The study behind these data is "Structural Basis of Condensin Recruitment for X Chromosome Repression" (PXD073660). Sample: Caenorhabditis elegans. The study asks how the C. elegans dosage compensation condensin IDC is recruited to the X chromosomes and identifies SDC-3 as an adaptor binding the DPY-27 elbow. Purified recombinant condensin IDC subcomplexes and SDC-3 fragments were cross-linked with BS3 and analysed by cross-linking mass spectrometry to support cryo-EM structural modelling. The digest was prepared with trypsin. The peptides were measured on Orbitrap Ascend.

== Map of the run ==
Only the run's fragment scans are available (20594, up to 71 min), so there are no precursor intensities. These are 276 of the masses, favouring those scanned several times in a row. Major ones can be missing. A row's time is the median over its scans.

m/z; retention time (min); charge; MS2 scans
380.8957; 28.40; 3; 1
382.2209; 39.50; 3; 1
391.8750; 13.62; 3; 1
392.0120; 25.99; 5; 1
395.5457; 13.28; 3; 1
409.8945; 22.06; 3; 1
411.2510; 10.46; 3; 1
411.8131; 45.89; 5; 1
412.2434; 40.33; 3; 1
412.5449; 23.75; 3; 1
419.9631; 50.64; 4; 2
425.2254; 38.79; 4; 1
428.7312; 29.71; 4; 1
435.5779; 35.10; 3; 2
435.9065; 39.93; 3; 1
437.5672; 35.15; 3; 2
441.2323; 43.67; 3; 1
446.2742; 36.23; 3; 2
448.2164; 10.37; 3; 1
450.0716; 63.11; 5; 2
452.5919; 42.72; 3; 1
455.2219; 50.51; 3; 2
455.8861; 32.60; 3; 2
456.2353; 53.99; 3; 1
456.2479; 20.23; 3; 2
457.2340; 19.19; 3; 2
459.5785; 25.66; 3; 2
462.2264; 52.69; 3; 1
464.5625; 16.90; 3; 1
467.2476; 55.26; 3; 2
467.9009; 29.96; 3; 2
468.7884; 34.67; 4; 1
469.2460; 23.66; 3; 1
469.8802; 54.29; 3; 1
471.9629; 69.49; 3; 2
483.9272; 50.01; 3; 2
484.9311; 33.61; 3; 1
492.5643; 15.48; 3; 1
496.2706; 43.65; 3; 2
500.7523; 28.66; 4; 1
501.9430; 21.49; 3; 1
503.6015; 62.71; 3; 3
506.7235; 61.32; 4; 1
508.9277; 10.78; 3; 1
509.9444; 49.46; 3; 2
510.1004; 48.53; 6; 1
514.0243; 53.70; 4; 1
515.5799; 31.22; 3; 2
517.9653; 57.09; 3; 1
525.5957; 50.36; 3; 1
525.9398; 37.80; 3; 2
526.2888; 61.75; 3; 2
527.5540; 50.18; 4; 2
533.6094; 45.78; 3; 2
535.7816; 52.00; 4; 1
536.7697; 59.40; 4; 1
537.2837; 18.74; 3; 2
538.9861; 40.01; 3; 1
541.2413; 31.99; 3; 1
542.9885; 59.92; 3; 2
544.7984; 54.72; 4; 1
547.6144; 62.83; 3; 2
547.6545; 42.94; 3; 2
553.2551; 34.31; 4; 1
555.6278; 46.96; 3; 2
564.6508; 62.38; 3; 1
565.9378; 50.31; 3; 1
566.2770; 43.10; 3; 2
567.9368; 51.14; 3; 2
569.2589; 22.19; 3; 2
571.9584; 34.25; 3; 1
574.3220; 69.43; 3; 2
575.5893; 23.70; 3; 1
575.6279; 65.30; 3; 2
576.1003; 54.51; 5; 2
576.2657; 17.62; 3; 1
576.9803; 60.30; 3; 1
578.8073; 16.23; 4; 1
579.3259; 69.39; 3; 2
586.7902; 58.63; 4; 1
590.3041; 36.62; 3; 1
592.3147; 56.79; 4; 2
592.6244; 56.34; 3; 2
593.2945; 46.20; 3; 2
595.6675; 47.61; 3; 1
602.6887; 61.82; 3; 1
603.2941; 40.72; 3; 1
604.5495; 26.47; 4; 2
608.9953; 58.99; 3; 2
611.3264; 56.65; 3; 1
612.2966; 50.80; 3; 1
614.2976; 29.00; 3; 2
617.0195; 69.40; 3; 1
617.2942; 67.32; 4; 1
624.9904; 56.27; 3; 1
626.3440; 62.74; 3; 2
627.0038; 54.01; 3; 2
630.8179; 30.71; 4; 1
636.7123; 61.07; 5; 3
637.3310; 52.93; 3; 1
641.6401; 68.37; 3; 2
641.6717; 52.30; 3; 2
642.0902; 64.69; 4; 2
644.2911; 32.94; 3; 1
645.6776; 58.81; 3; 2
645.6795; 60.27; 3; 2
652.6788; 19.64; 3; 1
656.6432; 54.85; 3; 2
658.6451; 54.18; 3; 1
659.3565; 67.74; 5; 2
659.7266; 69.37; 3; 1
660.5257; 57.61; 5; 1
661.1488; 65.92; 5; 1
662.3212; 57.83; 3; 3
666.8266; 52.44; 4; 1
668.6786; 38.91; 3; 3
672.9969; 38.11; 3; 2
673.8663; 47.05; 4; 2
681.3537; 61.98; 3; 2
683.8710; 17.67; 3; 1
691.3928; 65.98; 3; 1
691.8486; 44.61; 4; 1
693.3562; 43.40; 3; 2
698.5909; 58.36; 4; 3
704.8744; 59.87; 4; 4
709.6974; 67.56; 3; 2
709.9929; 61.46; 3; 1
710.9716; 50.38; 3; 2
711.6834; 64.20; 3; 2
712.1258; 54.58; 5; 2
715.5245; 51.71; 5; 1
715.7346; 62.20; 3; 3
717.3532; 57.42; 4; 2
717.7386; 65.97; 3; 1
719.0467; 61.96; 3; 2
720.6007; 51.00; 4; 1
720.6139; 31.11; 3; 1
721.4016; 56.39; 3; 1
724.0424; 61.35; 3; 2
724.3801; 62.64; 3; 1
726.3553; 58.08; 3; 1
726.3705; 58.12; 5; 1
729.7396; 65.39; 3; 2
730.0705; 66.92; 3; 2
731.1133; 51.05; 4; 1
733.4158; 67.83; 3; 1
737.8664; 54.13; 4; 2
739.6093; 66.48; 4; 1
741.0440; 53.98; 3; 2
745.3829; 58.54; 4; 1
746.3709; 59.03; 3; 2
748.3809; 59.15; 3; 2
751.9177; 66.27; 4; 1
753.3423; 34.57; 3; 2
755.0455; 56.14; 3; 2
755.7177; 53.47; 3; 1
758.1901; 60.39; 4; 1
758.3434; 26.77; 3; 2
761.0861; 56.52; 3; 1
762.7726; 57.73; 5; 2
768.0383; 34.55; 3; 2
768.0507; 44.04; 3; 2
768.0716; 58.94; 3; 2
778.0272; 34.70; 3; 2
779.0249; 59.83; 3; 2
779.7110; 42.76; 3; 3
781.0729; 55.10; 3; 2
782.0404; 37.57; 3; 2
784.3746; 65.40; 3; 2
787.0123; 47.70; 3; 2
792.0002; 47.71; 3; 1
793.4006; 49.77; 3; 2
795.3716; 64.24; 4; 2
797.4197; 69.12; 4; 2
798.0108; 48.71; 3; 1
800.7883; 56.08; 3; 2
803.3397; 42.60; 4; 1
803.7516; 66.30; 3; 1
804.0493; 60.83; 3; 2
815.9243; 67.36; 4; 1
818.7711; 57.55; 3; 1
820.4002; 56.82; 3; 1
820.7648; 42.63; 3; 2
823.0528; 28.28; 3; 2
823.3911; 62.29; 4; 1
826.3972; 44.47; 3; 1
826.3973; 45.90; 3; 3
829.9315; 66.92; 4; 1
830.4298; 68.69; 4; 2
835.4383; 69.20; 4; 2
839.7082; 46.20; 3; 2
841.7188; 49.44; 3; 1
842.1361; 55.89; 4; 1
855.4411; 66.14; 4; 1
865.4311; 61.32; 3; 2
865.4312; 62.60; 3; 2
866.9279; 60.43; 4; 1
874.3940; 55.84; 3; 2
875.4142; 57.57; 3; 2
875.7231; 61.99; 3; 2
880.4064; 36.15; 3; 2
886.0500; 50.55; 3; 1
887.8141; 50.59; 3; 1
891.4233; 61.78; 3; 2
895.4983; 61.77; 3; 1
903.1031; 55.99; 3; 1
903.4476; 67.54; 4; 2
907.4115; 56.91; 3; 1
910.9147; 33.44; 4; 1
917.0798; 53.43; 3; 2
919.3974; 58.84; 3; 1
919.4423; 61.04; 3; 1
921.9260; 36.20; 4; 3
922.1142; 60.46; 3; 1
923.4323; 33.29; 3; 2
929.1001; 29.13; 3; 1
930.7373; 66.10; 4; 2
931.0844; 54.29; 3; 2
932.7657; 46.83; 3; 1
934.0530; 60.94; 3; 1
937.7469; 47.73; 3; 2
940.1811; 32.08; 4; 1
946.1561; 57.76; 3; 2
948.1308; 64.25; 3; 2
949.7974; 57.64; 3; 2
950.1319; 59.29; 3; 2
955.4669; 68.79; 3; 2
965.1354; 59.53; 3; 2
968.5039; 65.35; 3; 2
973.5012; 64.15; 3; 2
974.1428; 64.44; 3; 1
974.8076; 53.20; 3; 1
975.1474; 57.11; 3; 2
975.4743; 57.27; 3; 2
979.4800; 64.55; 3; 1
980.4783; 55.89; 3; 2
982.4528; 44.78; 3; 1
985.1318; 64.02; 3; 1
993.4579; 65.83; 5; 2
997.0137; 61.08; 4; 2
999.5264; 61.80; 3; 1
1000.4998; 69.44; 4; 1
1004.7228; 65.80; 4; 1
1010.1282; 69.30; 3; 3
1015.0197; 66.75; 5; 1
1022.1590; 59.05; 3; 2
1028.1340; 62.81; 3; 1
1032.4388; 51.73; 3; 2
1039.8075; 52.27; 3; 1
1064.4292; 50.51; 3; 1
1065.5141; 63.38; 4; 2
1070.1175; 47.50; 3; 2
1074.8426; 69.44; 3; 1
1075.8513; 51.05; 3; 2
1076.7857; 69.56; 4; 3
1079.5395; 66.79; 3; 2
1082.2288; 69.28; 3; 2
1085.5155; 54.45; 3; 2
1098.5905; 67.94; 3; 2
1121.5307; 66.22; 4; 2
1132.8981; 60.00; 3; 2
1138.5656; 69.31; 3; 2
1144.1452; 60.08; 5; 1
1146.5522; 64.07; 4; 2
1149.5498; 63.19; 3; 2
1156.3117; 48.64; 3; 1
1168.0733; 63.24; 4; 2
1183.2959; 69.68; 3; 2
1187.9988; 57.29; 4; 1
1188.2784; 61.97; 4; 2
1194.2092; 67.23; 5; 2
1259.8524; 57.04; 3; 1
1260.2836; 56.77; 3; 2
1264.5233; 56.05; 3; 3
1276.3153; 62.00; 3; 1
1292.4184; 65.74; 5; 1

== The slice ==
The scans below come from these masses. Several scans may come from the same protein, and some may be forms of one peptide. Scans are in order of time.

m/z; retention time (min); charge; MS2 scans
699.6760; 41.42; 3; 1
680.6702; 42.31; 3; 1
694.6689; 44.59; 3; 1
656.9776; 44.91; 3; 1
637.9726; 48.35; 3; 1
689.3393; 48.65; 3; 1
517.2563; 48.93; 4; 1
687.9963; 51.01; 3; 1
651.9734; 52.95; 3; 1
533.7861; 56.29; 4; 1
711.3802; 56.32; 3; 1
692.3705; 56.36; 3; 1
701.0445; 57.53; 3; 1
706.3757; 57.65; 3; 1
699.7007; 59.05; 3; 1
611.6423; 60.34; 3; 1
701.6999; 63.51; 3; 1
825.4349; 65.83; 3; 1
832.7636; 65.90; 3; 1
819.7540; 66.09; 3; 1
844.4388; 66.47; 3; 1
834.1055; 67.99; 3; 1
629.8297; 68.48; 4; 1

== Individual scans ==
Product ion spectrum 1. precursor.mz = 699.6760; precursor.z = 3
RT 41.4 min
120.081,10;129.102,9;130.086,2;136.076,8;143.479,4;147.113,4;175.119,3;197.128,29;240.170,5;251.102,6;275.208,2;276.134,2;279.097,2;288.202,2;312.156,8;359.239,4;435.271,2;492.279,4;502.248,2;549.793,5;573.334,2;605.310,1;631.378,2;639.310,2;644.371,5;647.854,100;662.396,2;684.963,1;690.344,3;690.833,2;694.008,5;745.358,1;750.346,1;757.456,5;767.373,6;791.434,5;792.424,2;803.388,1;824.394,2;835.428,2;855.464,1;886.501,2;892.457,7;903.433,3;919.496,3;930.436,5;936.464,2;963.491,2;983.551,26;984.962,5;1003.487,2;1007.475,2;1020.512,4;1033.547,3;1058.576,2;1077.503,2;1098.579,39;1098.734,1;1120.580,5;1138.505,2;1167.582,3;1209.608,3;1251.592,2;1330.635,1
Candidates:
- KYEAFQYFQTC(cam)E(cam)AVKK - more likely than not, 65%
- KYEAFQYFQTC(cam)EAVK(cam)K - less likely, 5%
- anything else - less likely, 30%
The doubt is over which residue is modified.
Protein: Mitotic chromosome and X-chromosome-associated protein mix-1 (mix-1, Q09591), if the peptide is right
Ion assignments (top candidate): 120.08 (Imm-F); 129.10 (y(1)-H2O); 130.09 (y(1)-NH3); 136.08 (Imm-Y); 147.11 (y(1)); 275.21 (y(2)); 502.25 (y(8)-NH3 2+); 631.38 (y(5)); 639.31 (b(5)); 750.35 (b(6)-NH3); 767.37 (b(6)); 803.39 (y(12) 2+); 892.46 (y(7)); 903.43 (y(14) 2+); 930.44 (b(7)); 984.96 (y(15) 2+); 1003.49 (y(8)-NH3); 1020.51 (y(8)); 1077.50 (b(8)); 1167.58 (y(9)); 1330.64 (y(10))

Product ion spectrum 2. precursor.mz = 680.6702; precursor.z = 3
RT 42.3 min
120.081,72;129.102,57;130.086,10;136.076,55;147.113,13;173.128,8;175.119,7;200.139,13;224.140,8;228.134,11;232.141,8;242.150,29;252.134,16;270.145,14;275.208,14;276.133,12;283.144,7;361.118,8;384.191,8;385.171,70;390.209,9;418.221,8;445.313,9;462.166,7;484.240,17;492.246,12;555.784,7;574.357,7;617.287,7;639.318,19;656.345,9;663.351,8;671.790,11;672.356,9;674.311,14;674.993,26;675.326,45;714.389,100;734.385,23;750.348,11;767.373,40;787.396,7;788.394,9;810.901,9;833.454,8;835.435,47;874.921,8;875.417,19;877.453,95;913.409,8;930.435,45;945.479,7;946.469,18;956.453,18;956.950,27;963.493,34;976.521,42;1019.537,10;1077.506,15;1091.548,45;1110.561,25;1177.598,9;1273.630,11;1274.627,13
Candidates:
- KYEAFQYFQTC(cam)EAVKK - almost certain, 99%
Protein: Mitotic chromosome and X-chromosome-associated protein mix-1 (mix-1, Q09591)
Ion assignments: 120.08 (Imm-F); 129.10 (y(1)-H2O); 130.09 (y(1)-NH3); 136.08 (Imm-Y); 147.11 (y(1)); 275.21 (y(2)); 276.13 (internal FQ); 361.12 (internal C(cam)EA); 384.19 (b(6) 2+); 418.22 (y(7) 2+); 445.31 (y(4)); 462.17 (internal TC(cam)EA); 492.25 (b(4)); 555.78 (y(9) 2+); 574.36 (y(5)); 639.32 (b(5)); 674.99 (parent-NH3 3+); 675.33 (parent-NH3 3+ isotope); 734.39 (y(6)); 750.35 (b(6)-NH3); 767.37 (b(6)); 835.44 (y(7)); 874.92 (y(14) 2+); 913.41 (b(7)-NH3); 930.44 (b(7)); 945.48 (y(8)-H2O); 946.47 (y(8)-NH3); 956.45 (y(15) 2+); 956.95 (y(15) 2+ isotope); 963.49 (y(8)); 1077.51 (b(8)); 1110.56 (y(9)); 1273.63 (y(10)); 1274.63 (y(10) isotope)

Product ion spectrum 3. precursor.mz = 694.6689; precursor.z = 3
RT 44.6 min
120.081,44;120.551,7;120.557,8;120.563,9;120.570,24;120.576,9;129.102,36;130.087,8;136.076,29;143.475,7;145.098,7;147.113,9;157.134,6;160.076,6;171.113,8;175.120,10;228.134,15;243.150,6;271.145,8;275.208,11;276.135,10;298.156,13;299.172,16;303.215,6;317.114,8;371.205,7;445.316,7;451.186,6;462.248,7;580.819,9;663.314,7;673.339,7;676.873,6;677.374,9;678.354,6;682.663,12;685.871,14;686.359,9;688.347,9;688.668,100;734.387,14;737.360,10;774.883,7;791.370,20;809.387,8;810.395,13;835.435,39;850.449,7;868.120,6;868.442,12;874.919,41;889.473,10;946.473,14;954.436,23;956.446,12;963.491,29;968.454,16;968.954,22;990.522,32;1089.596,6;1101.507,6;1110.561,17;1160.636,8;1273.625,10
Compared with scan 2, the neutral mass is about 42.00 Da heavier. The peaks in common include scan 2's y(4), y(6), y(7), y(8), y(9), y(10), y(14) 2+ and y(15) 2+. Shifted by that mass: that scan's b(6) to 809.39.
Candidates:
- (ac)-KYEAFQYFQTC(cam)EAVKK - highly likely, 90%
Protein: Mitotic chromosome and X-chromosome-associated protein mix-1 (mix-1, Q09591)
Ion assignments: 120.08 (Imm-F); 129.10 (y(1)-H2O); 130.09 (y(1)-NH3); 136.08 (Imm-Y); 147.11 (y(1)); 171.11 (b(1)); 275.21 (y(2)); 276.14 (internal FQ); 445.32 (y(4)); 663.31 (b(5)-H2O); 688.67 (parent-H2O 3+); 734.39 (y(6)); 774.88 (y(12) 2+); 791.37 (b(6)-H2O); 809.39 (b(6)); 810.40 (y(13) 2+); 835.44 (y(7)); 874.92 (y(14) 2+); 946.47 (y(8)-NH3); 954.44 (b(7)-H2O); 956.45 (y(15) 2+); 963.49 (y(8)); 968.45 (b(15) 2+); 968.95 (b(15) 2+ isotope); 1101.51 (b(8)-H2O); 1110.56 (y(9)); 1273.63 (y(10))

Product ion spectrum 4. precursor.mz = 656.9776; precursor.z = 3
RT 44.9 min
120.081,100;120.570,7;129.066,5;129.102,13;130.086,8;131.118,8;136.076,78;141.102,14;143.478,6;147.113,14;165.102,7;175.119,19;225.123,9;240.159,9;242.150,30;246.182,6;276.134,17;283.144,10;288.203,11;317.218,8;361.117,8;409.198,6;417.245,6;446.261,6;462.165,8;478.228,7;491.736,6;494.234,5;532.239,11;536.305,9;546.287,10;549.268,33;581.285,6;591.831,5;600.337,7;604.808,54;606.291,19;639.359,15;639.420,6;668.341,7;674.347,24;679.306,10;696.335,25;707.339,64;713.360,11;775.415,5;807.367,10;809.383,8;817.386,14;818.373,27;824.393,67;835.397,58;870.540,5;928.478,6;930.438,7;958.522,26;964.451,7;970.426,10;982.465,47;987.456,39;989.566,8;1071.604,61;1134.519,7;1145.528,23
Candidates:
- KYE(cam)AFQYFQTC(cam)EAVK - less likely, 30%
- K(cam)YEAFQYFQTC(cam)EAVK - less likely, 25%
- (cam)-KYEAFQYFQTC(cam)EAVK - less likely, 15%
- anything else - less likely, 30%
The doubt is over which residue is modified.
Protein: Mitotic chromosome and X-chromosome-associated protein mix-1 (mix-1, Q09591), if the peptide is right
Ion assignments (top candidate): 120.08 (Imm-F); 129.10 (y(1)-H2O); 130.09 (y(1)-NH3); 136.08 (Imm-Y); 147.11 (y(1)); 246.18 (y(2)); 276.13 (internal FQ); 317.22 (y(3)); 361.12 (internal C(cam)EA); 409.20 (y(7)-H2O 2+); 446.26 (y(4)); 462.17 (internal TC(cam)EA); 478.23 (b(3)); 491.74 (y(8) 2+); 494.23 (b(7) 2+); 532.24 (b(4)-NH3); 549.27 (b(4)); 606.29 (y(5)); 668.34 (a(5)); 679.31 (b(5)-NH3); 696.34 (b(5)); 707.34 (y(6)); 807.37 (b(6)-NH3); 817.39 (y(7)-H2O); 818.37 (y(7)-NH3); 824.39 (b(6)); 835.40 (y(7)); 964.45 (y(8)-H2O); 970.43 (b(7)-NH3); 982.47 (y(8)); 987.46 (b(7)); 1134.52 (b(8)); 1145.53 (y(9))

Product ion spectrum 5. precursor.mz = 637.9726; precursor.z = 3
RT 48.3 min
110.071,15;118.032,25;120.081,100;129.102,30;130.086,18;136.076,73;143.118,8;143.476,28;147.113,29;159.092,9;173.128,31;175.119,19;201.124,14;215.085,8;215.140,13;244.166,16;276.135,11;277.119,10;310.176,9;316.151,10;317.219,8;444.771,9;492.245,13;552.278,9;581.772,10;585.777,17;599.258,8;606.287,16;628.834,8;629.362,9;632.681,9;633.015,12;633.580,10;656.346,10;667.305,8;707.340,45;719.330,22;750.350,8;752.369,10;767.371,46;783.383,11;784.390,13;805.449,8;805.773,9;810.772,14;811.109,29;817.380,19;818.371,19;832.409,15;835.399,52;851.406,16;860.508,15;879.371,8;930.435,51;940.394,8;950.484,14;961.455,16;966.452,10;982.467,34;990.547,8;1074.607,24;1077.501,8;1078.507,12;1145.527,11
Compared with scan 2, this peptide measures about 128.09 Da lighter. The peaks in common include scan 2's b(4), b(6), b(7), b(8) and y(1). Shifted by that mass: scan 2's y(4) to 317.22 (y(3) here), y(6) to 606.29 (y(5) here), y(7) to 707.34 (y(6) here), y(8) to 835.40 (y(7) here), y(9) to 982.47 (y(8) here).
Candidates:
- KYEAFQYFQTC(cam)EAVK - almost certain, 99%
Protein: Mitotic chromosome and X-chromosome-associated protein mix-1 (mix-1, Q09591)
Ion assignments: 120.08 (Imm-F); 129.10 (y(1)-H2O); 130.09 (y(1)-NH3); 136.08 (Imm-Y); 147.11 (y(1)); 276.14 (internal FQ); 317.22 (y(3)); 492.25 (b(4)); 606.29 (y(5)); 707.34 (y(6)); 750.35 (b(6)-NH3); 767.37 (b(6)); 817.38 (y(7)-H2O); 818.37 (y(7)-NH3); 835.40 (y(7)); 930.44 (b(7)); 982.47 (y(8)); 1077.50 (b(8)); 1145.53 (y(9))

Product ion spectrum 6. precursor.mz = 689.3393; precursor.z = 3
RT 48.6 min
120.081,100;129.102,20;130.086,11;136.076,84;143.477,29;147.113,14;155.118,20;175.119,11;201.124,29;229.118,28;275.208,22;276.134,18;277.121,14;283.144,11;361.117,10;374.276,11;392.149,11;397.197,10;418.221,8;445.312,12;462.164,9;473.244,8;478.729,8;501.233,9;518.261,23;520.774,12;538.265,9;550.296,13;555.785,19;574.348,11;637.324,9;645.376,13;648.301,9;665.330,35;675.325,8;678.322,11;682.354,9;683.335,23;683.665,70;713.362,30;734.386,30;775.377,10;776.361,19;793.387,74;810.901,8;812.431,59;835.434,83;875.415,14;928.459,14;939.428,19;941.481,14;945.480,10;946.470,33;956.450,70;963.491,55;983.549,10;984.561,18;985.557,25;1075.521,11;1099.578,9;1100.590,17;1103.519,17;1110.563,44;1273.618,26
Relative to scan 2, the neutral mass is about 26.01 Da heavier. Shared peaks include that scan's y(4), y(6), y(7), y(7) 2+, y(8), y(9), y(9) 2+ and y(10). Moved by the same mass, divided by the ion's charge: scan 2's b(4) to 518.26, b(5) to 665.33, b(6) to 793.39, b(6) 2+ to 397.20, b(7) to 956.45.
Candidates:
- (+26)-KYEAFQYFQTC(cam)EAVKK - highly likely, 90%
Protein: Mitotic chromosome and X-chromosome-associated protein mix-1 (mix-1, Q09591)
Ion assignments: 120.08 (Imm-F); 129.10 (y(1)-H2O); 130.09 (y(1)-NH3); 136.08 (Imm-Y); 147.11 (y(1)); 155.12 (b(1)); 275.21 (y(2)); 276.13 (internal FQ); 361.12 (internal C(cam)EA); 374.28 (y(3)); 397.20 (b(6) 2+); 418.22 (y(7) 2+); 445.31 (y(4)); 462.16 (internal TC(cam)EA); 473.24 (y(8)-H2O 2+); 478.73 (b(7) 2+); 501.23 (b(4)-NH3); 518.26 (b(4)); 555.79 (y(9) 2+); 648.30 (b(5)-NH3); 665.33 (b(5)); 683.34 (parent-H2O 3+); 683.67 (parent-NH3 3+); 734.39 (y(6)); 775.38 (b(6)-H2O); 776.36 (b(6)-NH3); 793.39 (b(6)); 835.43 (y(7)); 928.46 (a(7)); 939.43 (b(7)-NH3); 945.48 (y(8)-H2O); 946.47 (y(8)-NH3); 956.45 (b(7)); 963.49 (y(8)); 1075.52 (a(8)); 1103.52 (b(8)); 1110.56 (y(9)); 1273.62 (y(10))

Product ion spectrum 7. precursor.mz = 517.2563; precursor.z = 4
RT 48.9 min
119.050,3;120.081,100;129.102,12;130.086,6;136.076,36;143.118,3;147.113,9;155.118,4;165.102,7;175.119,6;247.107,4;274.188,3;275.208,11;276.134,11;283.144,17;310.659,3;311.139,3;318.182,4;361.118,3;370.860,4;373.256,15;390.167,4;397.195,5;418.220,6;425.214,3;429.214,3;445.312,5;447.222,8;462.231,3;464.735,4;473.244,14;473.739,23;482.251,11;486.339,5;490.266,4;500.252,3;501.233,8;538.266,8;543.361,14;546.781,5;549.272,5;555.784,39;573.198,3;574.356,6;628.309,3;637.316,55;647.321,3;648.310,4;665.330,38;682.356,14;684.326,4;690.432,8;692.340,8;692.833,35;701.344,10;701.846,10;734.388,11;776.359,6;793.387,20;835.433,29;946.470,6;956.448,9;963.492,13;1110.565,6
Same neutral mass as scan 6, at another charge and at about the same time. Shared peaks include that scan's y(2), y(4), y(6), y(7), y(7) 2+, y(8), y(9) and y(9) 2+.
Candidates:
- (+26)-KYEAFQYFQTC(cam)EAVKK - highly likely, 90%
Protein: Mitotic chromosome and X-chromosome-associated protein mix-1 (mix-1, Q09591)
Ion assignments: 120.08 (Imm-F); 129.10 (y(1)-H2O); 130.09 (y(1)-NH3); 136.08 (Imm-Y); 147.11 (y(1)); 155.12 (b(1)); 275.21 (y(2)); 276.13 (internal FQ); 283.14 (internal YF-CO); 311.14 (internal YF); 318.18 (b(2)); 361.12 (internal C(cam)EA); 370.86 (y(9) 3+); 397.20 (b(6) 2+); 418.22 (y(7) 2+); 425.21 (y(10) 3+); 429.21 (b(3)-H2O); 445.31 (y(4)); 447.22 (b(3)); 473.24 (y(8)-H2O 2+); 473.74 (y(8)-NH3 2+); 482.25 (y(8) 2+); 500.25 (b(4)-H2O); 501.23 (b(4)-NH3); 546.78 (y(9)-H2O 2+); 555.78 (y(9) 2+); 574.36 (y(5)); 628.31 (y(10)-H2O 2+); 637.32 (y(10) 2+); 647.32 (b(5)-H2O); 648.31 (b(5)-NH3); 665.33 (b(5)); 692.34 (y(11)-H2O 2+); 692.83 (y(11)-NH3 2+); 701.34 (y(11) 2+); 701.85 (y(11) 2+ isotope); 734.39 (y(6)); 776.36 (b(6)-NH3); 793.39 (b(6)); 835.43 (y(7)); 946.47 (y(8)-NH3); 956.45 (b(7)); 963.49 (y(8)); 1110.57 (y(9))

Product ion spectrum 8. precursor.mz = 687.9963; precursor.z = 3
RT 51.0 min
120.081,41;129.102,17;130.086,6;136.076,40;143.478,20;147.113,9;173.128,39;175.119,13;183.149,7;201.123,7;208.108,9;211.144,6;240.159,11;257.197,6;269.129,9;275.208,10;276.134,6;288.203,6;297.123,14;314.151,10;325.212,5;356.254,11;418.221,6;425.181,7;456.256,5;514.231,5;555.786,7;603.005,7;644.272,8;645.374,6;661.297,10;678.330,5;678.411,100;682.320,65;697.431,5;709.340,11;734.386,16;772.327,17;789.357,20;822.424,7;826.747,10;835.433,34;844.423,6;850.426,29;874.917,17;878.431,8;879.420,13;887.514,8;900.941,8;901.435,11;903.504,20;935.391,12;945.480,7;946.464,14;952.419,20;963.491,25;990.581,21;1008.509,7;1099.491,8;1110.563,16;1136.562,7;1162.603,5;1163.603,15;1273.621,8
Candidates: no reliable match

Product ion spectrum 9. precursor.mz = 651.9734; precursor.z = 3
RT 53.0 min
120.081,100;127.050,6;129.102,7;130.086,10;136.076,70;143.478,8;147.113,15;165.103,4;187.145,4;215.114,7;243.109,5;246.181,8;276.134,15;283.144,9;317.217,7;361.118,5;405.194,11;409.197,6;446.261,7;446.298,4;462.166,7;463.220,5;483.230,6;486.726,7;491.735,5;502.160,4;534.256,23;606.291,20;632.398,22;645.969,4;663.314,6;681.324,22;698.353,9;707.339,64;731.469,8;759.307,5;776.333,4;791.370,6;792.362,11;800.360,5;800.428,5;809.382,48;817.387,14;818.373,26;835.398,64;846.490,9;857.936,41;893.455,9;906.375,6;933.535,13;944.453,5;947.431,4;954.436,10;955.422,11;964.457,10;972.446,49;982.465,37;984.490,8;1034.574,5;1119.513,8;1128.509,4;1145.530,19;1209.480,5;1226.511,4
Compared with scan 5, this peptide measures about 42.00 Da heavier. Shared peaks include scan 5's y(1), y(3), y(5), y(6), y(7), y(8) and y(9). Shifted by that mass: scan 5's b(4) to 534.26, b(6) to 809.38, b(7) to 972.45, b(8) to 1119.51.
Candidates:
- (ac)-KYEAFQYFQTC(cam)EAVK - more likely than not, 70%
- anything else - less likely, 30%
Protein: Mitotic chromosome and X-chromosome-associated protein mix-1 (mix-1, Q09591), if the peptide is right
Ion assignments: 120.08 (Imm-F); 129.10 (y(1)-H2O); 130.09 (y(1)-NH3); 136.08 (Imm-Y); 147.11 (y(1)); 246.18 (y(2)); 276.13 (internal FQ); 317.22 (y(3)); 361.12 (internal C(cam)EA); 405.19 (b(6) 2+); 409.20 (y(7)-H2O 2+); 446.26 (y(4)); 462.17 (internal TC(cam)EA); 463.22 (b(3)); 486.73 (b(7) 2+); 491.74 (y(8) 2+); 534.26 (b(4)); 606.29 (y(5)); 645.97 (parent-H2O 3+); 663.31 (b(5)-H2O); 681.32 (b(5)); 707.34 (y(6)); 791.37 (b(6)-H2O); 792.36 (b(6)-NH3); 809.38 (b(6)); 817.39 (y(7)-H2O); 818.37 (y(7)-NH3); 835.40 (y(7)); 944.45 (a(7)); 954.44 (b(7)-H2O); 955.42 (b(7)-NH3); 964.46 (y(8)-H2O); 972.45 (b(7)); 982.47 (y(8)); 1119.51 (b(8)); 1128.51 (y(9)-NH3); 1145.53 (y(9))

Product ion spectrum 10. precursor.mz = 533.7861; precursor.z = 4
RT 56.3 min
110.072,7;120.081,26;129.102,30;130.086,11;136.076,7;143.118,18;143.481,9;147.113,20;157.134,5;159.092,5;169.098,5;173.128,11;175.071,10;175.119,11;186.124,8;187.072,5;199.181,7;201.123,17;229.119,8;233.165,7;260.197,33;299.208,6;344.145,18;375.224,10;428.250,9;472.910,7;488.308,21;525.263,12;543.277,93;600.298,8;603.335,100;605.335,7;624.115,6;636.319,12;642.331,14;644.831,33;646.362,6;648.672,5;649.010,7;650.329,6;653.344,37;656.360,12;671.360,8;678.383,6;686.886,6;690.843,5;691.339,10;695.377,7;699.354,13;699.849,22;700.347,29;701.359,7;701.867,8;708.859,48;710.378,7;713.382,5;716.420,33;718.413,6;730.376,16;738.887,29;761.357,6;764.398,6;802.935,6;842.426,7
Candidates:
- KGIEDLGEK(cam)FNQLDLDLK - more likely than not, 70%
- anything else - less likely, 30%
Protein: Mitotic chromosome and X-chromosome-associated protein mix-1 (mix-1, Q09591), if the peptide is right
Ion assignments: 120.08 (Imm-F); 129.10 (y(1)-H2O); 130.09 (y(1)-NH3); 147.11 (y(1)); 169.10 (b(2)-NH3); 186.12 (b(2)); 187.07 (internal GE); 201.12 (internal DL-CO); 229.12 (internal DL); 260.20 (y(2)); 299.21 (b(3)); 344.15 (internal DLD); 375.22 (y(3)); 428.25 (b(4)); 472.91 (b(12) 3+); 488.31 (y(4)); 525.26 (b(5)-H2O); 543.28 (b(5)); 603.34 (y(5)); 636.32 (b(11)-NH3 2+); 644.83 (b(11) 2+); 656.36 (b(6)); 695.38 (b(7)-H2O); 699.85 (b(12)-H2O 2+); 700.35 (b(12)-NH3 2+); 701.87 (y(11)-NH3 2+); 708.86 (b(12) 2+); 710.38 (y(11) 2+); 713.38 (b(7)); 716.42 (y(6)); 730.38 (y(12)-NH3 2+); 738.89 (y(12) 2+); 842.43 (b(8))

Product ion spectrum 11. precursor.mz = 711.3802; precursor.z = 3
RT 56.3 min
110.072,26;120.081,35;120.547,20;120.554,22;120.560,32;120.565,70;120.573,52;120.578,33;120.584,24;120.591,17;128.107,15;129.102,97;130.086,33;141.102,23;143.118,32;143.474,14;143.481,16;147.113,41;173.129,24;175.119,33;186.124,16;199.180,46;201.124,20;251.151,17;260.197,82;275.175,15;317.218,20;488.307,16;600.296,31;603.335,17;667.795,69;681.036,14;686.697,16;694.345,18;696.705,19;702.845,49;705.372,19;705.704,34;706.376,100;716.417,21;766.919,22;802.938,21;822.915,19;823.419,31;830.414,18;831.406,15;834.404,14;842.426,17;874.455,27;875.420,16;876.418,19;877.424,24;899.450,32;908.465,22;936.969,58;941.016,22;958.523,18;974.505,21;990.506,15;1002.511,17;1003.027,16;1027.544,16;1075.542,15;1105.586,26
Candidates:
- KGIED(cam)LGEKFNQLDLDLK - less likely, 25%
- KGIE(cam)DLGEKFNQLDLDLK - less likely, 25%
- K(cam)GIEDLGEKFNQLDLDLK - less likely, 15%
- anything else - less likely, 35%
The doubt is over which residue is modified.
Protein: Mitotic chromosome and X-chromosome-associated protein mix-1 (mix-1, Q09591), if the peptide is right
Ion assignments (top candidate): 120.08 (Imm-F); 129.10 (y(1)-H2O); 130.09 (y(1)-NH3); 141.10 (b(3)-H2O 2+); 147.11 (y(1)); 186.12 (b(2)); 260.20 (y(2)); 488.31 (y(4)); 600.30 (b(5)); 603.34 (y(5)); 705.37 (parent-H2O 3+); 705.70 (parent-NH3 3+); 716.42 (y(6)); 766.92 (y(13) 2+); 822.92 (b(14) 2+); 823.42 (b(14) 2+ isotope); 899.45 (b(8)); 908.47 (y(15)-H2O 2+); 936.97 (b(16) 2+); 958.52 (y(8)); 1002.51 (y(17) 2+); 1027.54 (b(9)); 1105.59 (y(9))

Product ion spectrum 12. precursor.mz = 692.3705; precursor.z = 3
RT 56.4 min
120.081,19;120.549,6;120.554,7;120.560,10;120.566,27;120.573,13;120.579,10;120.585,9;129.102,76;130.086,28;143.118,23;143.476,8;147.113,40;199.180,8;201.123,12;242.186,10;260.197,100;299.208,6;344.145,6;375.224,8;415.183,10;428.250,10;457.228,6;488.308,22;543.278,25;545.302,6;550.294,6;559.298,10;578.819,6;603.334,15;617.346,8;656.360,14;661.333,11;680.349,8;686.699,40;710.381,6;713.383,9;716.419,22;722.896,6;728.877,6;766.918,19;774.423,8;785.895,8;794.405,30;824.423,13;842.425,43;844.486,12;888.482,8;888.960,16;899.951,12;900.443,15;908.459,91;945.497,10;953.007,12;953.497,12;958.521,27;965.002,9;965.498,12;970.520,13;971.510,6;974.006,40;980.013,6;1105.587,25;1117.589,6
Candidates:
- KGIEDLGEKFNQLDLDLK - almost certain, 99%
Protein: Mitotic chromosome and X-chromosome-associated protein mix-1 (mix-1, Q09591)
Ion assignments: 120.08 (Imm-F); 129.10 (y(1)-H2O); 130.09 (y(1)-NH3); 147.11 (y(1)); 242.19 (y(2)-H2O); 260.20 (y(2)); 299.21 (b(3)); 344.15 (internal DLD); 375.22 (y(3)); 415.18 (internal GIED); 428.25 (b(4)); 457.23 (internal LDLD); 488.31 (y(4)); 543.28 (b(5)); 550.29 (b(10)-H2O 2+); 559.30 (b(10) 2+); 603.33 (y(5)); 617.35 (y(10) 2+); 656.36 (b(6)); 680.35 (b(12) 2+); 686.70 (parent-NH3 3+); 710.38 (y(12) 2+); 713.38 (b(7)); 716.42 (y(6)); 766.92 (y(13) 2+); 785.90 (b(14)-NH3 2+); 794.41 (b(14) 2+); 842.43 (b(8)); 888.96 (y(15) 2+); 899.95 (b(16)-NH3 2+); 908.46 (b(16) 2+); 945.50 (y(16) 2+); 953.50 (b(9)-NH3); 958.52 (y(8)); 965.00 (b(17) 2+); 965.50 (y(17)-NH3 2+); 970.52 (b(9)); 974.01 (y(17) 2+); 1105.59 (y(9)); 1117.59 (b(10))

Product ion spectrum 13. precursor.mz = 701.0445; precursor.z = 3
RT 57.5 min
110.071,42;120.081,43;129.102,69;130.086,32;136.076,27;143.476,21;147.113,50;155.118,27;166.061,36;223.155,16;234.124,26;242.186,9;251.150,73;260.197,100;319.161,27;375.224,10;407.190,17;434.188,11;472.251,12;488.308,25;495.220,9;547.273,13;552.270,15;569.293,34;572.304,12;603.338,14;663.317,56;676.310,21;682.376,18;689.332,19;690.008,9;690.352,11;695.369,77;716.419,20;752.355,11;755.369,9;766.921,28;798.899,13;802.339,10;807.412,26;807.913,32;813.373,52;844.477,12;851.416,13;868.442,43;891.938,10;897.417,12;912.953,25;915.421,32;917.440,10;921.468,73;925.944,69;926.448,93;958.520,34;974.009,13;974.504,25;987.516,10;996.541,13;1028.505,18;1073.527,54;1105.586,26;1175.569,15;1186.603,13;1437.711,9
Compared with scan 12, this peptide measures about 26.02 Da heavier. The peaks in common include scan 12's y(3), y(4), y(5), y(6), y(8), y(9), y(13) 2+ and y(17) 2+. Shifted by that mass, divided by the ion's charge: that scan's b(5) to 569.29, b(6) to 682.38, b(8) to 868.44, b(9) to 996.54, b(10) 2+ to 572.30.
Candidates:
- (+26)-KGIEDLGEKFNQLDLDLK - highly likely, 90%
Protein: Mitotic chromosome and X-chromosome-associated protein mix-1 (mix-1, Q09591)
Ion assignments: 120.08 (Imm-F); 129.10 (y(1)-H2O); 130.09 (y(1)-NH3); 147.11 (y(1)); 155.12 (b(1)); 242.19 (y(2)-H2O); 260.20 (y(2)); 375.22 (y(3)); 488.31 (y(4)); 552.27 (b(5)-NH3); 569.29 (b(5)); 572.30 (b(10) 2+); 603.34 (y(5)); 682.38 (b(6)); 695.37 (parent-NH3 3+); 716.42 (y(6)); 766.92 (y(13) 2+); 798.90 (b(14)-NH3 2+); 807.41 (b(14) 2+); 807.91 (b(14) 2+ isotope); 844.48 (y(7)); 851.42 (b(8)-NH3); 868.44 (b(8)); 912.95 (b(16)-NH3 2+); 921.47 (b(16) 2+); 958.52 (y(8)); 974.01 (y(17) 2+); 974.50 (y(17) 2+ isotope); 996.54 (b(9)); 1105.59 (y(9))

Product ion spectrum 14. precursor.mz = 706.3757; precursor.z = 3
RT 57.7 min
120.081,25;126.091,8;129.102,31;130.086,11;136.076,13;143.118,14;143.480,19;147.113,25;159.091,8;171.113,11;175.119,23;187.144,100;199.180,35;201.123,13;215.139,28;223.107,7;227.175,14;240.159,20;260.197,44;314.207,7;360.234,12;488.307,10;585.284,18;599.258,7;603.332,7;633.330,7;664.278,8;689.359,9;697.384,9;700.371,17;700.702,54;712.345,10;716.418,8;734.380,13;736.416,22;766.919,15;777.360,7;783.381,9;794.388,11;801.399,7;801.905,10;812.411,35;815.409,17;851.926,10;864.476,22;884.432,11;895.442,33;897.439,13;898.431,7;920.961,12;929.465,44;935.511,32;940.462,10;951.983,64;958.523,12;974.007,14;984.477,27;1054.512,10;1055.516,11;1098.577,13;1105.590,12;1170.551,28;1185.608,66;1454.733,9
Against scan 12, this peptide measures about 42.02 Da heavier. The peaks in common include that scan's y(2), y(4), y(5), y(6), y(8), y(9), y(13) 2+ and y(17) 2+. Shifted by that mass, divided by the ion's charge: scan 12's b(5) to 585.28, b(8) to 884.43, b(14) 2+ to 815.41, b(16) 2+ to 929.47.
Candidates:
- (ac)-KGIEDLGEKFNQLDLDLK - highly likely, 90%
Protein: Mitotic chromosome and X-chromosome-associated protein mix-1 (mix-1, Q09591)
Ion assignments: 120.08 (Imm-F); 129.10 (y(1)-H2O); 130.09 (y(1)-NH3); 143.12 (a(1)); 147.11 (y(1)); 171.11 (b(1)); 260.20 (y(2)); 488.31 (y(4)); 585.28 (b(5)); 603.33 (y(5)); 700.37 (parent-H2O 3+); 700.70 (parent-NH3 3+); 716.42 (y(6)); 766.92 (y(13) 2+); 815.41 (b(14) 2+); 884.43 (b(8)); 929.47 (b(16) 2+); 958.52 (y(8)); 974.01 (y(17) 2+); 1105.59 (y(9))

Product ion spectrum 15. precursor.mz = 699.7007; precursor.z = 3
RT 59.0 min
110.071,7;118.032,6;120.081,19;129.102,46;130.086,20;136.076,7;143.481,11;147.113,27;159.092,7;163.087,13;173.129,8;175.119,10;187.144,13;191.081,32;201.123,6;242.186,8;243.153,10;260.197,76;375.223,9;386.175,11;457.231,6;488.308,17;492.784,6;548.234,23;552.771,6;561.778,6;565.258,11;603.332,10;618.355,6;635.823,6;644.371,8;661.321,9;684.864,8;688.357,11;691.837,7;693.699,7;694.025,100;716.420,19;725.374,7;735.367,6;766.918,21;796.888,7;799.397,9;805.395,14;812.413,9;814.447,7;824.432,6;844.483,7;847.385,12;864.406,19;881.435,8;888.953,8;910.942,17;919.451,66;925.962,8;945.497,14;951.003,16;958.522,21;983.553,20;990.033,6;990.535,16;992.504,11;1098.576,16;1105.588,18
Candidates: no peptide assigned

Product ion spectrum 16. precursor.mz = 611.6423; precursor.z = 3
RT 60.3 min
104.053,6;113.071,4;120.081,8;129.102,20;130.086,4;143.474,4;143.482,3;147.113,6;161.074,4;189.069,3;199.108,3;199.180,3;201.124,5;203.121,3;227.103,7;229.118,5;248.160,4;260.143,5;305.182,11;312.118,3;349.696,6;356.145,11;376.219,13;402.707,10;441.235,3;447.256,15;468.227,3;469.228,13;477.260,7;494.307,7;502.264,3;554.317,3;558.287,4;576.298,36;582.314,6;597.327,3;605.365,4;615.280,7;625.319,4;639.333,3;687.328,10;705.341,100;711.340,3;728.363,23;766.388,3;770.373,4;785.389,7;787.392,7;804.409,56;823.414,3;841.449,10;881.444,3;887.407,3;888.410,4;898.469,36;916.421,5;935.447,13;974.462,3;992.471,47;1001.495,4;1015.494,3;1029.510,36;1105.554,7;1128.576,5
Candidates:
- MKPEEILGMVEEAAGTK - almost certain, 99%
Protein: Mitotic chromosome and X-chromosome-associated protein mix-1 (mix-1, Q09591)
Ion assignments: 104.05 (Imm-M); 129.10 (y(1)-H2O); 130.09 (y(1)-NH3); 147.11 (y(1)); 161.07 (internal GM-CO); 189.07 (internal GM); 199.11 (internal PE-CO); 201.12 (internal VE-CO); 227.10 (internal PE); 229.12 (internal VE); 248.16 (y(2)); 260.14 (b(2)); 305.18 (y(3)); 356.15 (internal PEE); 376.22 (y(4)); 402.71 (y(8) 2+); 447.26 (y(5)); 468.23 (y(9) 2+); 469.23 (internal PEEI); 558.29 (y(6)-H2O); 576.30 (y(6)); 582.31 (internal PEEIL); 615.28 (b(5)); 639.33 (internal PEEILG); 687.33 (y(7)-H2O); 705.34 (y(7)); 711.34 (b(6)-NH3); 728.36 (b(6)); 787.39 (y(15) 2+); 804.41 (y(8)); 841.45 (b(7)); 881.44 (b(8)-NH3); 898.47 (b(8)); 935.45 (y(9)); 974.46 (y(10)-H2O); 992.47 (y(10)); 1029.51 (b(9)); 1105.55 (y(11)); 1128.58 (b(10))

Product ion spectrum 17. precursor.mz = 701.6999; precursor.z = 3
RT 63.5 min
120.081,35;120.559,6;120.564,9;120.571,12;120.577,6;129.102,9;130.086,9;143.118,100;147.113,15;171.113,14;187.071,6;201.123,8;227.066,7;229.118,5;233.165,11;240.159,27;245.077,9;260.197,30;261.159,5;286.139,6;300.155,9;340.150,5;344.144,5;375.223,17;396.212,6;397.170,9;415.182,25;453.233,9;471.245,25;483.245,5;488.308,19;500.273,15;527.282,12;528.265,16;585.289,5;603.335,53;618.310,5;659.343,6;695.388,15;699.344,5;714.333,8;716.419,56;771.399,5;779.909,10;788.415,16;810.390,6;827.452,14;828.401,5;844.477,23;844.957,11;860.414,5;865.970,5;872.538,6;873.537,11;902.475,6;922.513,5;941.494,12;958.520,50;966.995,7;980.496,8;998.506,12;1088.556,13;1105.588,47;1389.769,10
Against scan 12, the neutral mass is about 27.99 Da heavier. Recurring here: that scan's y(1), y(2), y(3), y(4), y(5), y(6), y(8) and y(9). Moved by the same mass: that scan's b(9) to 998.51.
Candidates:
- KGIEDLGEK(fo)FNQLDLDLK - more likely than not, 75%
- K(fo)GIEDLGEKFNQLDLDLK - less likely, 15%
The doubt is over which residue is modified.
Protein: Mitotic chromosome and X-chromosome-associated protein mix-1 (mix-1, Q09591)
Ion assignments (top candidate): 120.08 (Imm-F); 129.10 (y(1)-H2O); 130.09 (y(1)-NH3); 143.12 (internal GI-CO); 147.11 (y(1)); 171.11 (internal GI); 187.07 (internal GE); 201.12 (internal DL-CO); 227.07 (internal ED-H2O); 229.12 (internal DL); 245.08 (internal ED); 260.20 (y(2)); 286.14 (internal EK(fo)); 300.16 (internal GIE); 344.14 (internal DLD); 375.22 (y(3)); 415.18 (internal GIED); 471.25 (y(8)-NH3 2+); 488.31 (y(4)); 603.34 (y(5)); 716.42 (y(6)); 827.45 (y(7)-NH3); 844.48 (y(7)); 941.49 (y(8)-NH3); 958.52 (y(8)); 980.50 (b(9)-H2O); 998.51 (b(9)); 1088.56 (y(9)-NH3); 1105.59 (y(9))

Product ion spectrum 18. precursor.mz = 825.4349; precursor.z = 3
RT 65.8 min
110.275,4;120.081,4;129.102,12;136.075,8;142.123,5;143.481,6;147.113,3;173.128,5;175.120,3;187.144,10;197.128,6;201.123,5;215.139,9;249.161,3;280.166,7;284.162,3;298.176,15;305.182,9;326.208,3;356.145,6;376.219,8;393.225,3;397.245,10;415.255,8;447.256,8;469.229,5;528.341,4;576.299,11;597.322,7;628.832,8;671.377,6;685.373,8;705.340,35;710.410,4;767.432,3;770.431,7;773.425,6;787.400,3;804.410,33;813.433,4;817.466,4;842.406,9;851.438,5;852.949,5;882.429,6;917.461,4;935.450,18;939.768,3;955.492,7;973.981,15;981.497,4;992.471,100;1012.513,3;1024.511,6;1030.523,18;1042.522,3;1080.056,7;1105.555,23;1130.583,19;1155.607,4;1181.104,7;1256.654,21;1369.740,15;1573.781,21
Compared with scan 16, this peptide measures about 641.38 Da heavier. Shared peaks include that scan's y(4), y(5), y(6), y(7), y(8), y(9), y(10) and y(11). Moved by the same mass: that scan's b(5) to 1256.65 (b(11) here), b(6) to 1369.74 (b(12) here).
Candidates:
- ITTVLNMKPEEILGMVEEAAGTK - almost certain, 99%
Protein: Mitotic chromosome and X-chromosome-associated protein mix-1 (mix-1, Q09591)
Ion assignments: 129.10 (y(1)-H2O); 147.11 (y(1)); 173.13 (internal TV-CO); 187.14 (a(2)); 197.13 (b(2)-H2O); 201.12 (internal TV); 215.14 (b(2)); 298.18 (b(3)-H2O); 305.18 (y(3)); 356.15 (internal PEE); 376.22 (y(4)); 397.25 (b(4)-H2O); 415.26 (b(4)); 447.26 (y(5)); 469.23 (internal PEEI); 528.34 (b(5)); 576.30 (y(6)); 628.83 (b(11) 2+); 685.37 (b(12) 2+); 705.34 (y(7)); 770.43 (b(14) 2+); 773.43 (b(7)); 804.41 (y(8)); 851.44 (y(16) 2+); 935.45 (y(9)); 973.98 (y(18) 2+); 992.47 (y(10)); 1030.52 (y(19) 2+); 1080.06 (y(20) 2+); 1105.56 (y(11)); 1130.58 (y(21) 2+); 1181.10 (y(22) 2+); 1256.65 (b(11)); 1369.74 (b(12)); 1573.78 (y(15))

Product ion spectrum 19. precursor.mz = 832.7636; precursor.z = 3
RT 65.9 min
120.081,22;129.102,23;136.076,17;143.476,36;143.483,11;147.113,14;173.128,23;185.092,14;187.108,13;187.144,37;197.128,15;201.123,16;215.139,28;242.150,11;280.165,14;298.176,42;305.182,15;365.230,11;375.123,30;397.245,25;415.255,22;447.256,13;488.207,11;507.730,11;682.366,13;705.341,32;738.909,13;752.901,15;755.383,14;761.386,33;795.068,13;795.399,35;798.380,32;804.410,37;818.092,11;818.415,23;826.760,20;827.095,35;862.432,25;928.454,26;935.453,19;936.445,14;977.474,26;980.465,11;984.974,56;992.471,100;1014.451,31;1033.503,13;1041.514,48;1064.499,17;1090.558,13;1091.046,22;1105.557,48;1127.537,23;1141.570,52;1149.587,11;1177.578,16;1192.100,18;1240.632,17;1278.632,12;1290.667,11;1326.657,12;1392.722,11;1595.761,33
Against scan 18, the neutral mass is about 21.99 Da heavier. Recurring here: that scan's y(1), y(3), y(5), y(7), y(8), y(9), y(10) and y(11). Moved by the same mass, divided by the ion's charge: scan 18's b(11) to 1278.63, y(15) to 1595.76, y(16) 2+ to 862.43, y(18) 2+ to 984.97, y(19) 2+ to 1041.51.
Candidates:
- ITTVLNMKPEEILGMVEEAAGTK, carrying a sodium ion in place of a proton (+21.982 Da) at an undetermined site - highly likely, 90%
Protein: Mitotic chromosome and X-chromosome-associated protein mix-1 (mix-1, Q09591)
Ion assignments: 129.10 (y(1)-H2O); 147.11 (y(1)); 173.13 (internal TV-CO); 187.14 (a(2)); 197.13 (b(2)-H2O); 201.12 (internal TV); 215.14 (b(2)); 298.18 (b(3)-H2O); 305.18 (y(3)); 397.25 (b(4)-H2O); 415.26 (b(4)); 447.26 (y(5)); 705.34 (y(7)); 752.90 (b(13) 2+); 761.39 (y(21) 3+); 795.07 (y(22) 3+); 795.40 (y(22) 3+ isotope); 798.38 (y(15) 2+); 804.41 (y(8)); 826.76 (parent-H2O 3+); 827.10 (parent-NH3 3+); 862.43 (y(16) 2+); 935.45 (y(9)); 984.97 (y(18) 2+); 992.47 (y(10)); 1041.51 (y(19) 2+); 1091.05 (y(20) 2+); 1105.56 (y(11)); 1141.57 (y(21) 2+); 1149.59 (b(10)); 1192.10 (y(22) 2+); 1278.63 (b(11)); 1595.76 (y(15))

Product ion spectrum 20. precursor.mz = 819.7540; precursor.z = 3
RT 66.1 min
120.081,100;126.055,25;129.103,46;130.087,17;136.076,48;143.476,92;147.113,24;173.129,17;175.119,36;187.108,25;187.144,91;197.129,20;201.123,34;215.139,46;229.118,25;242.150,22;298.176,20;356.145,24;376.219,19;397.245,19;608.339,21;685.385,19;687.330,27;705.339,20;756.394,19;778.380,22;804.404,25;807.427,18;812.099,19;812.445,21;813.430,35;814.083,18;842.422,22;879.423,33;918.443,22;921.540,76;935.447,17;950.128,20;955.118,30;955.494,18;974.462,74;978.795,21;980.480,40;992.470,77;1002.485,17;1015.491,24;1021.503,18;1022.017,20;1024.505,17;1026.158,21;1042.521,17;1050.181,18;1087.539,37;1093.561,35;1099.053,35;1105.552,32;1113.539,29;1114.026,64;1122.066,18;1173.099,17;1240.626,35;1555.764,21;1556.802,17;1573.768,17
Candidates:
- ITTVLN(-nh3)MKPEEILGMVEEAAGTK - about even, 40%
- anything else - about even, 60%
Protein: Mitotic chromosome and X-chromosome-associated protein mix-1 (mix-1, Q09591), if the peptide is right
Ion assignments: 129.10 (y(1)-H2O); 130.09 (y(1)-NH3); 147.11 (y(1)); 173.13 (internal TV-CO); 187.14 (a(2)); 197.13 (b(2)-H2O); 201.12 (internal TV); 215.14 (b(2)); 229.12 (internal VE); 298.18 (b(3)-H2O); 356.15 (internal PEE); 376.22 (y(4)); 397.25 (b(4)-H2O); 687.33 (y(7)-H2O); 705.34 (y(7)); 756.39 (b(7)); 778.38 (y(15)-H2O 2+); 804.40 (y(8)); 814.08 (parent-NH3 3+); 935.45 (y(9)); 974.46 (y(10)-H2O); 992.47 (y(10)); 1022.02 (y(19) 2+); 1087.54 (y(11)-H2O); 1093.56 (b(10)-NH3); 1105.55 (y(11)); 1122.07 (y(21) 2+); 1555.76 (y(15)-H2O); 1573.77 (y(15))

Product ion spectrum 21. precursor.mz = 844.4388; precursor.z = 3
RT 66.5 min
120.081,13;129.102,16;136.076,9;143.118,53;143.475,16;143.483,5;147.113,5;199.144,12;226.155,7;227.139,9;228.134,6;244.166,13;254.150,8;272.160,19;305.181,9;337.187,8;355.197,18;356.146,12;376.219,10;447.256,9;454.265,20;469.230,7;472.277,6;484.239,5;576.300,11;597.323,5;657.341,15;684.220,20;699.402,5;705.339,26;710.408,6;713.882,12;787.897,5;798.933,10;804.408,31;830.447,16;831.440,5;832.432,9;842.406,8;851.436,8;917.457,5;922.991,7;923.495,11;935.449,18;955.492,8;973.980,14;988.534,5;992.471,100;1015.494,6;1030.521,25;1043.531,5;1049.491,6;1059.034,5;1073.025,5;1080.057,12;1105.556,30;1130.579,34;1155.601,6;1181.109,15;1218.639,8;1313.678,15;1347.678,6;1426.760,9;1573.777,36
Compared with scan 18, this peptide measures about 57.01 Da heavier. Recurring here: that scan's y(11), y(15), y(16) 2+, y(18) 2+, y(19) 2+, y(20) 2+, y(21) 2+ and y(22) 2+. Moved by the same mass, divided by the ion's charge: scan 18's b(4) to 472.28, b(7) to 830.45, b(11) to 1313.68, b(11) 2+ to 657.34, b(12) to 1426.76.
Candidates:
- (cam)-ITTVLNMKPEEILGMVEEAAGTK - more likely than not, 80%
- anything else - less likely, 20%
Protein: Mitotic chromosome and X-chromosome-associated protein mix-1 (mix-1, Q09591), if the peptide is right
Ion assignments: 129.10 (y(1)-H2O); 143.12 (a(1)); 147.11 (y(1)); 226.16 (internal KP); 228.13 (internal LN); 244.17 (a(2)); 254.15 (b(2)-H2O); 272.16 (b(2)); 305.18 (y(3)); 355.20 (b(3)-H2O); 356.15 (internal PEE); 376.22 (y(4)); 447.26 (y(5)); 454.27 (b(4)-H2O); 469.23 (internal PEEI); 472.28 (b(4)); 484.24 (internal KPEE); 576.30 (y(6)); 657.34 (b(11) 2+); 699.40 (b(6)); 705.34 (y(7)); 713.88 (b(12) 2+); 798.93 (b(14) 2+); 804.41 (y(8)); 830.45 (b(7)); 851.44 (y(16) 2+); 935.45 (y(9)); 973.98 (y(18) 2+); 992.47 (y(10)); 1030.52 (y(19) 2+); 1080.06 (y(20) 2+); 1105.56 (y(11)); 1130.58 (y(21) 2+); 1181.11 (y(22) 2+); 1218.64 (y(12)); 1313.68 (b(11)); 1347.68 (y(13)); 1426.76 (b(12)); 1573.78 (y(15))

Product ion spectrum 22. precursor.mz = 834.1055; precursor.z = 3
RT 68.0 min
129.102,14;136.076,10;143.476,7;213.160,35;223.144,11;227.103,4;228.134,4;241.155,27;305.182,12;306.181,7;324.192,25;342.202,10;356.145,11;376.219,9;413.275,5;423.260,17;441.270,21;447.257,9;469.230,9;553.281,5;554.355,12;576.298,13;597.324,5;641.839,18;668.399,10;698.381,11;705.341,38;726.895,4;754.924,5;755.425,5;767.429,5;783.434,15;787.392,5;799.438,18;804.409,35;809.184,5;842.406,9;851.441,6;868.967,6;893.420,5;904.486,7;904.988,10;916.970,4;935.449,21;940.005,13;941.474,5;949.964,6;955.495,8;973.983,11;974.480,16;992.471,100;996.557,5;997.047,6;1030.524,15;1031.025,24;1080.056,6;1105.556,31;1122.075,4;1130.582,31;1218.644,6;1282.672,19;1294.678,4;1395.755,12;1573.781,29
Compared with scan 18, this peptide measures about 26.01 Da heavier. Recurring here: scan 18's y(10), y(11), y(15), y(16) 2+, y(18) 2+, y(19) 2+, y(20) 2+ and y(21) 2+. Moved by the same mass: that scan's b(2) to 241.16, b(4) to 441.27, b(5) to 554.36, b(7) to 799.44, b(11) to 1282.67.
Candidates:
- (+26)-ITTVLNMKPEEILGMVEEAAGTK - more likely than not, 65%
- anything else - less likely, 35%
Protein: Mitotic chromosome and X-chromosome-associated protein mix-1 (mix-1, Q09591), if the peptide is right
Ion assignments: 129.10 (y(1)-H2O); 213.16 (a(2)); 223.14 (b(2)-H2O); 227.10 (internal PE); 228.13 (internal LN); 241.16 (b(2)); 305.18 (y(3)); 324.19 (b(3)-H2O); 342.20 (b(3)); 356.15 (internal PEE); 376.22 (y(4)); 413.28 (a(4)); 423.26 (b(4)-H2O); 441.27 (b(4)); 447.26 (y(5)); 469.23 (internal PEEI); 553.28 (y(11) 2+); 554.36 (b(5)); 576.30 (y(6)); 641.84 (b(11) 2+); 668.40 (b(6)); 698.38 (b(12) 2+); 705.34 (y(7)); 754.92 (b(13) 2+); 755.43 (b(13) 2+ isotope); 783.43 (b(14) 2+); 787.39 (y(15) 2+); 799.44 (b(7)); 804.41 (y(8)); 851.44 (y(16) 2+); 935.45 (y(9)); 973.98 (y(18) 2+); 974.48 (y(18) 2+ isotope); 992.47 (y(10)); 1030.52 (y(19) 2+); 1031.03 (y(19) 2+ isotope); 1080.06 (y(20) 2+); 1105.56 (y(11)); 1122.08 (y(21)-NH3 2+); 1130.58 (y(21) 2+); 1218.64 (y(12)); 1282.67 (b(11)); 1395.76 (b(12)); 1573.78 (y(15))

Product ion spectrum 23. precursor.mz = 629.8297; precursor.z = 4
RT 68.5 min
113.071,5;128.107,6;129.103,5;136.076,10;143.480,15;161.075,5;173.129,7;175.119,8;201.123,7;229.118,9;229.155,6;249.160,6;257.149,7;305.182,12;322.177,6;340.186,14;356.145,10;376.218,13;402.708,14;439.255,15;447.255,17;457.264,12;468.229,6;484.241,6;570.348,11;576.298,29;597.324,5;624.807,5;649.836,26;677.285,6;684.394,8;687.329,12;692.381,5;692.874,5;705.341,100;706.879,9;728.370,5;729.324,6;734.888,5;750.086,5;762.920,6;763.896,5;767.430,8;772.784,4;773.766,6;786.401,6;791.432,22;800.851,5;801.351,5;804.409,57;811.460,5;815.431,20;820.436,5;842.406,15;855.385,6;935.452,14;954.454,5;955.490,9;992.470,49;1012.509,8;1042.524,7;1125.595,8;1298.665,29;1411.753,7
Against scan 18, the neutral mass is about 42.01 Da heavier. Shared peaks include scan 18's y(3), y(4), y(5), y(6), y(7), y(8), y(9) and y(10). Shifted by that mass: that scan's b(2) to 257.15, b(4) to 457.26, b(5) to 570.35, b(7) to 815.43, b(11) to 1298.67.
Candidates:
- (ac)-ITTVLNMKPEEILGMVEEAAGTK - more likely than not, 80%
- anything else - less likely, 20%
Protein: Mitotic chromosome and X-chromosome-associated protein mix-1 (mix-1, Q09591), if the peptide is right
Ion assignments: 128.11 (a(1)); 129.10 (y(1)-H2O); 173.13 (internal TV-CO); 201.12 (internal TV); 229.12 (internal VE); 229.16 (a(2)); 257.15 (b(2)); 305.18 (y(3)); 340.19 (b(3)-H2O); 356.15 (internal PEE); 376.22 (y(4)); 402.71 (y(8) 2+); 439.26 (b(4)-H2O); 447.26 (y(5)); 457.26 (b(4)); 468.23 (y(9) 2+); 484.24 (internal KPEE); 570.35 (b(5)); 576.30 (y(6)); 649.84 (b(11) 2+); 684.39 (b(6)); 687.33 (y(7)-H2O); 705.34 (y(7)); 762.92 (b(13) 2+); 786.40 (y(8)-H2O); 791.43 (b(14) 2+); 804.41 (y(8)); 815.43 (b(7)); 935.45 (y(9)); 992.47 (y(10)); 1298.67 (b(11)); 1411.75 (b(12))

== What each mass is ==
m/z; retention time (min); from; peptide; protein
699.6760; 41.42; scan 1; KYEAFQYFQTC(cam)E(cam)AVKK (uncertain); mix-1, if the peptide is right
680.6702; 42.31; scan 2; KYEAFQYFQTC(cam)EAVKK; mix-1
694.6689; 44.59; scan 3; (ac)-KYEAFQYFQTC(cam)EAVKK; mix-1
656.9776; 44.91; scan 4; KYE(cam)AFQYFQTC(cam)EAVK (only a guess); mix-1, if the peptide is right
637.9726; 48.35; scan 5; KYEAFQYFQTC(cam)EAVK; mix-1
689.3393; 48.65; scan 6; (+26)-KYEAFQYFQTC(cam)EAVKK; mix-1
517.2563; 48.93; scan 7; (+26)-KYEAFQYFQTC(cam)EAVKK; mix-1
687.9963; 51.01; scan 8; unassigned; -
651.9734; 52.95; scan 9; (ac)-KYEAFQYFQTC(cam)EAVK (uncertain); mix-1, if the peptide is right
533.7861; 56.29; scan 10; KGIEDLGEK(cam)FNQLDLDLK (uncertain); mix-1, if the peptide is right
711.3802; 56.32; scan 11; KGIED(cam)LGEKFNQLDLDLK (only a guess); mix-1, if the peptide is right
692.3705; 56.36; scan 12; KGIEDLGEKFNQLDLDLK; mix-1
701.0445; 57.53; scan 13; (+26)-KGIEDLGEKFNQLDLDLK; mix-1
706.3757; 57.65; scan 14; (ac)-KGIEDLGEKFNQLDLDLK; mix-1
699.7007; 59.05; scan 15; unassigned; -
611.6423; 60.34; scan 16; MKPEEILGMVEEAAGTK; mix-1
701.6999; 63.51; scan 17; KGIEDLGEK(fo)FNQLDLDLK (site uncertain); mix-1
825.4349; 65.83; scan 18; ITTVLNMKPEEILGMVEEAAGTK; mix-1
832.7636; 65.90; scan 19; ITTVLNMKPEEILGMVEEAAGTK with a sodium ion in place of a proton (+21.982 Da) (unlocalised); mix-1
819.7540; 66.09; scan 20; ITTVLN(-nh3)MKPEEILGMVEEAAGTK (only a guess); mix-1, if the peptide is right
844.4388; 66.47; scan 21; (cam)-ITTVLNMKPEEILGMVEEAAGTK (uncertain); mix-1, if the peptide is right
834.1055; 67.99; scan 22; (+26)-ITTVLNMKPEEILGMVEEAAGTK (uncertain); mix-1, if the peptide is right
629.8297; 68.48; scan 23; (ac)-ITTVLNMKPEEILGMVEEAAGTK (uncertain); mix-1, if the peptide is right

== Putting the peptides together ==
- Scans 2, 3, 5, 6, 7, 12, 13, 14, 16, 17, 18 and 19: 5 peptides of Mitotic chromosome and X-chromosome-associated protein mix-1 (mix-1, Q09591). These scans cover residues 151-173, 234-249 and 259-276 of its 1244 residues. Scans 1, 4, 9, 10, 11, 20, 21, 22 and 23 may belong here too.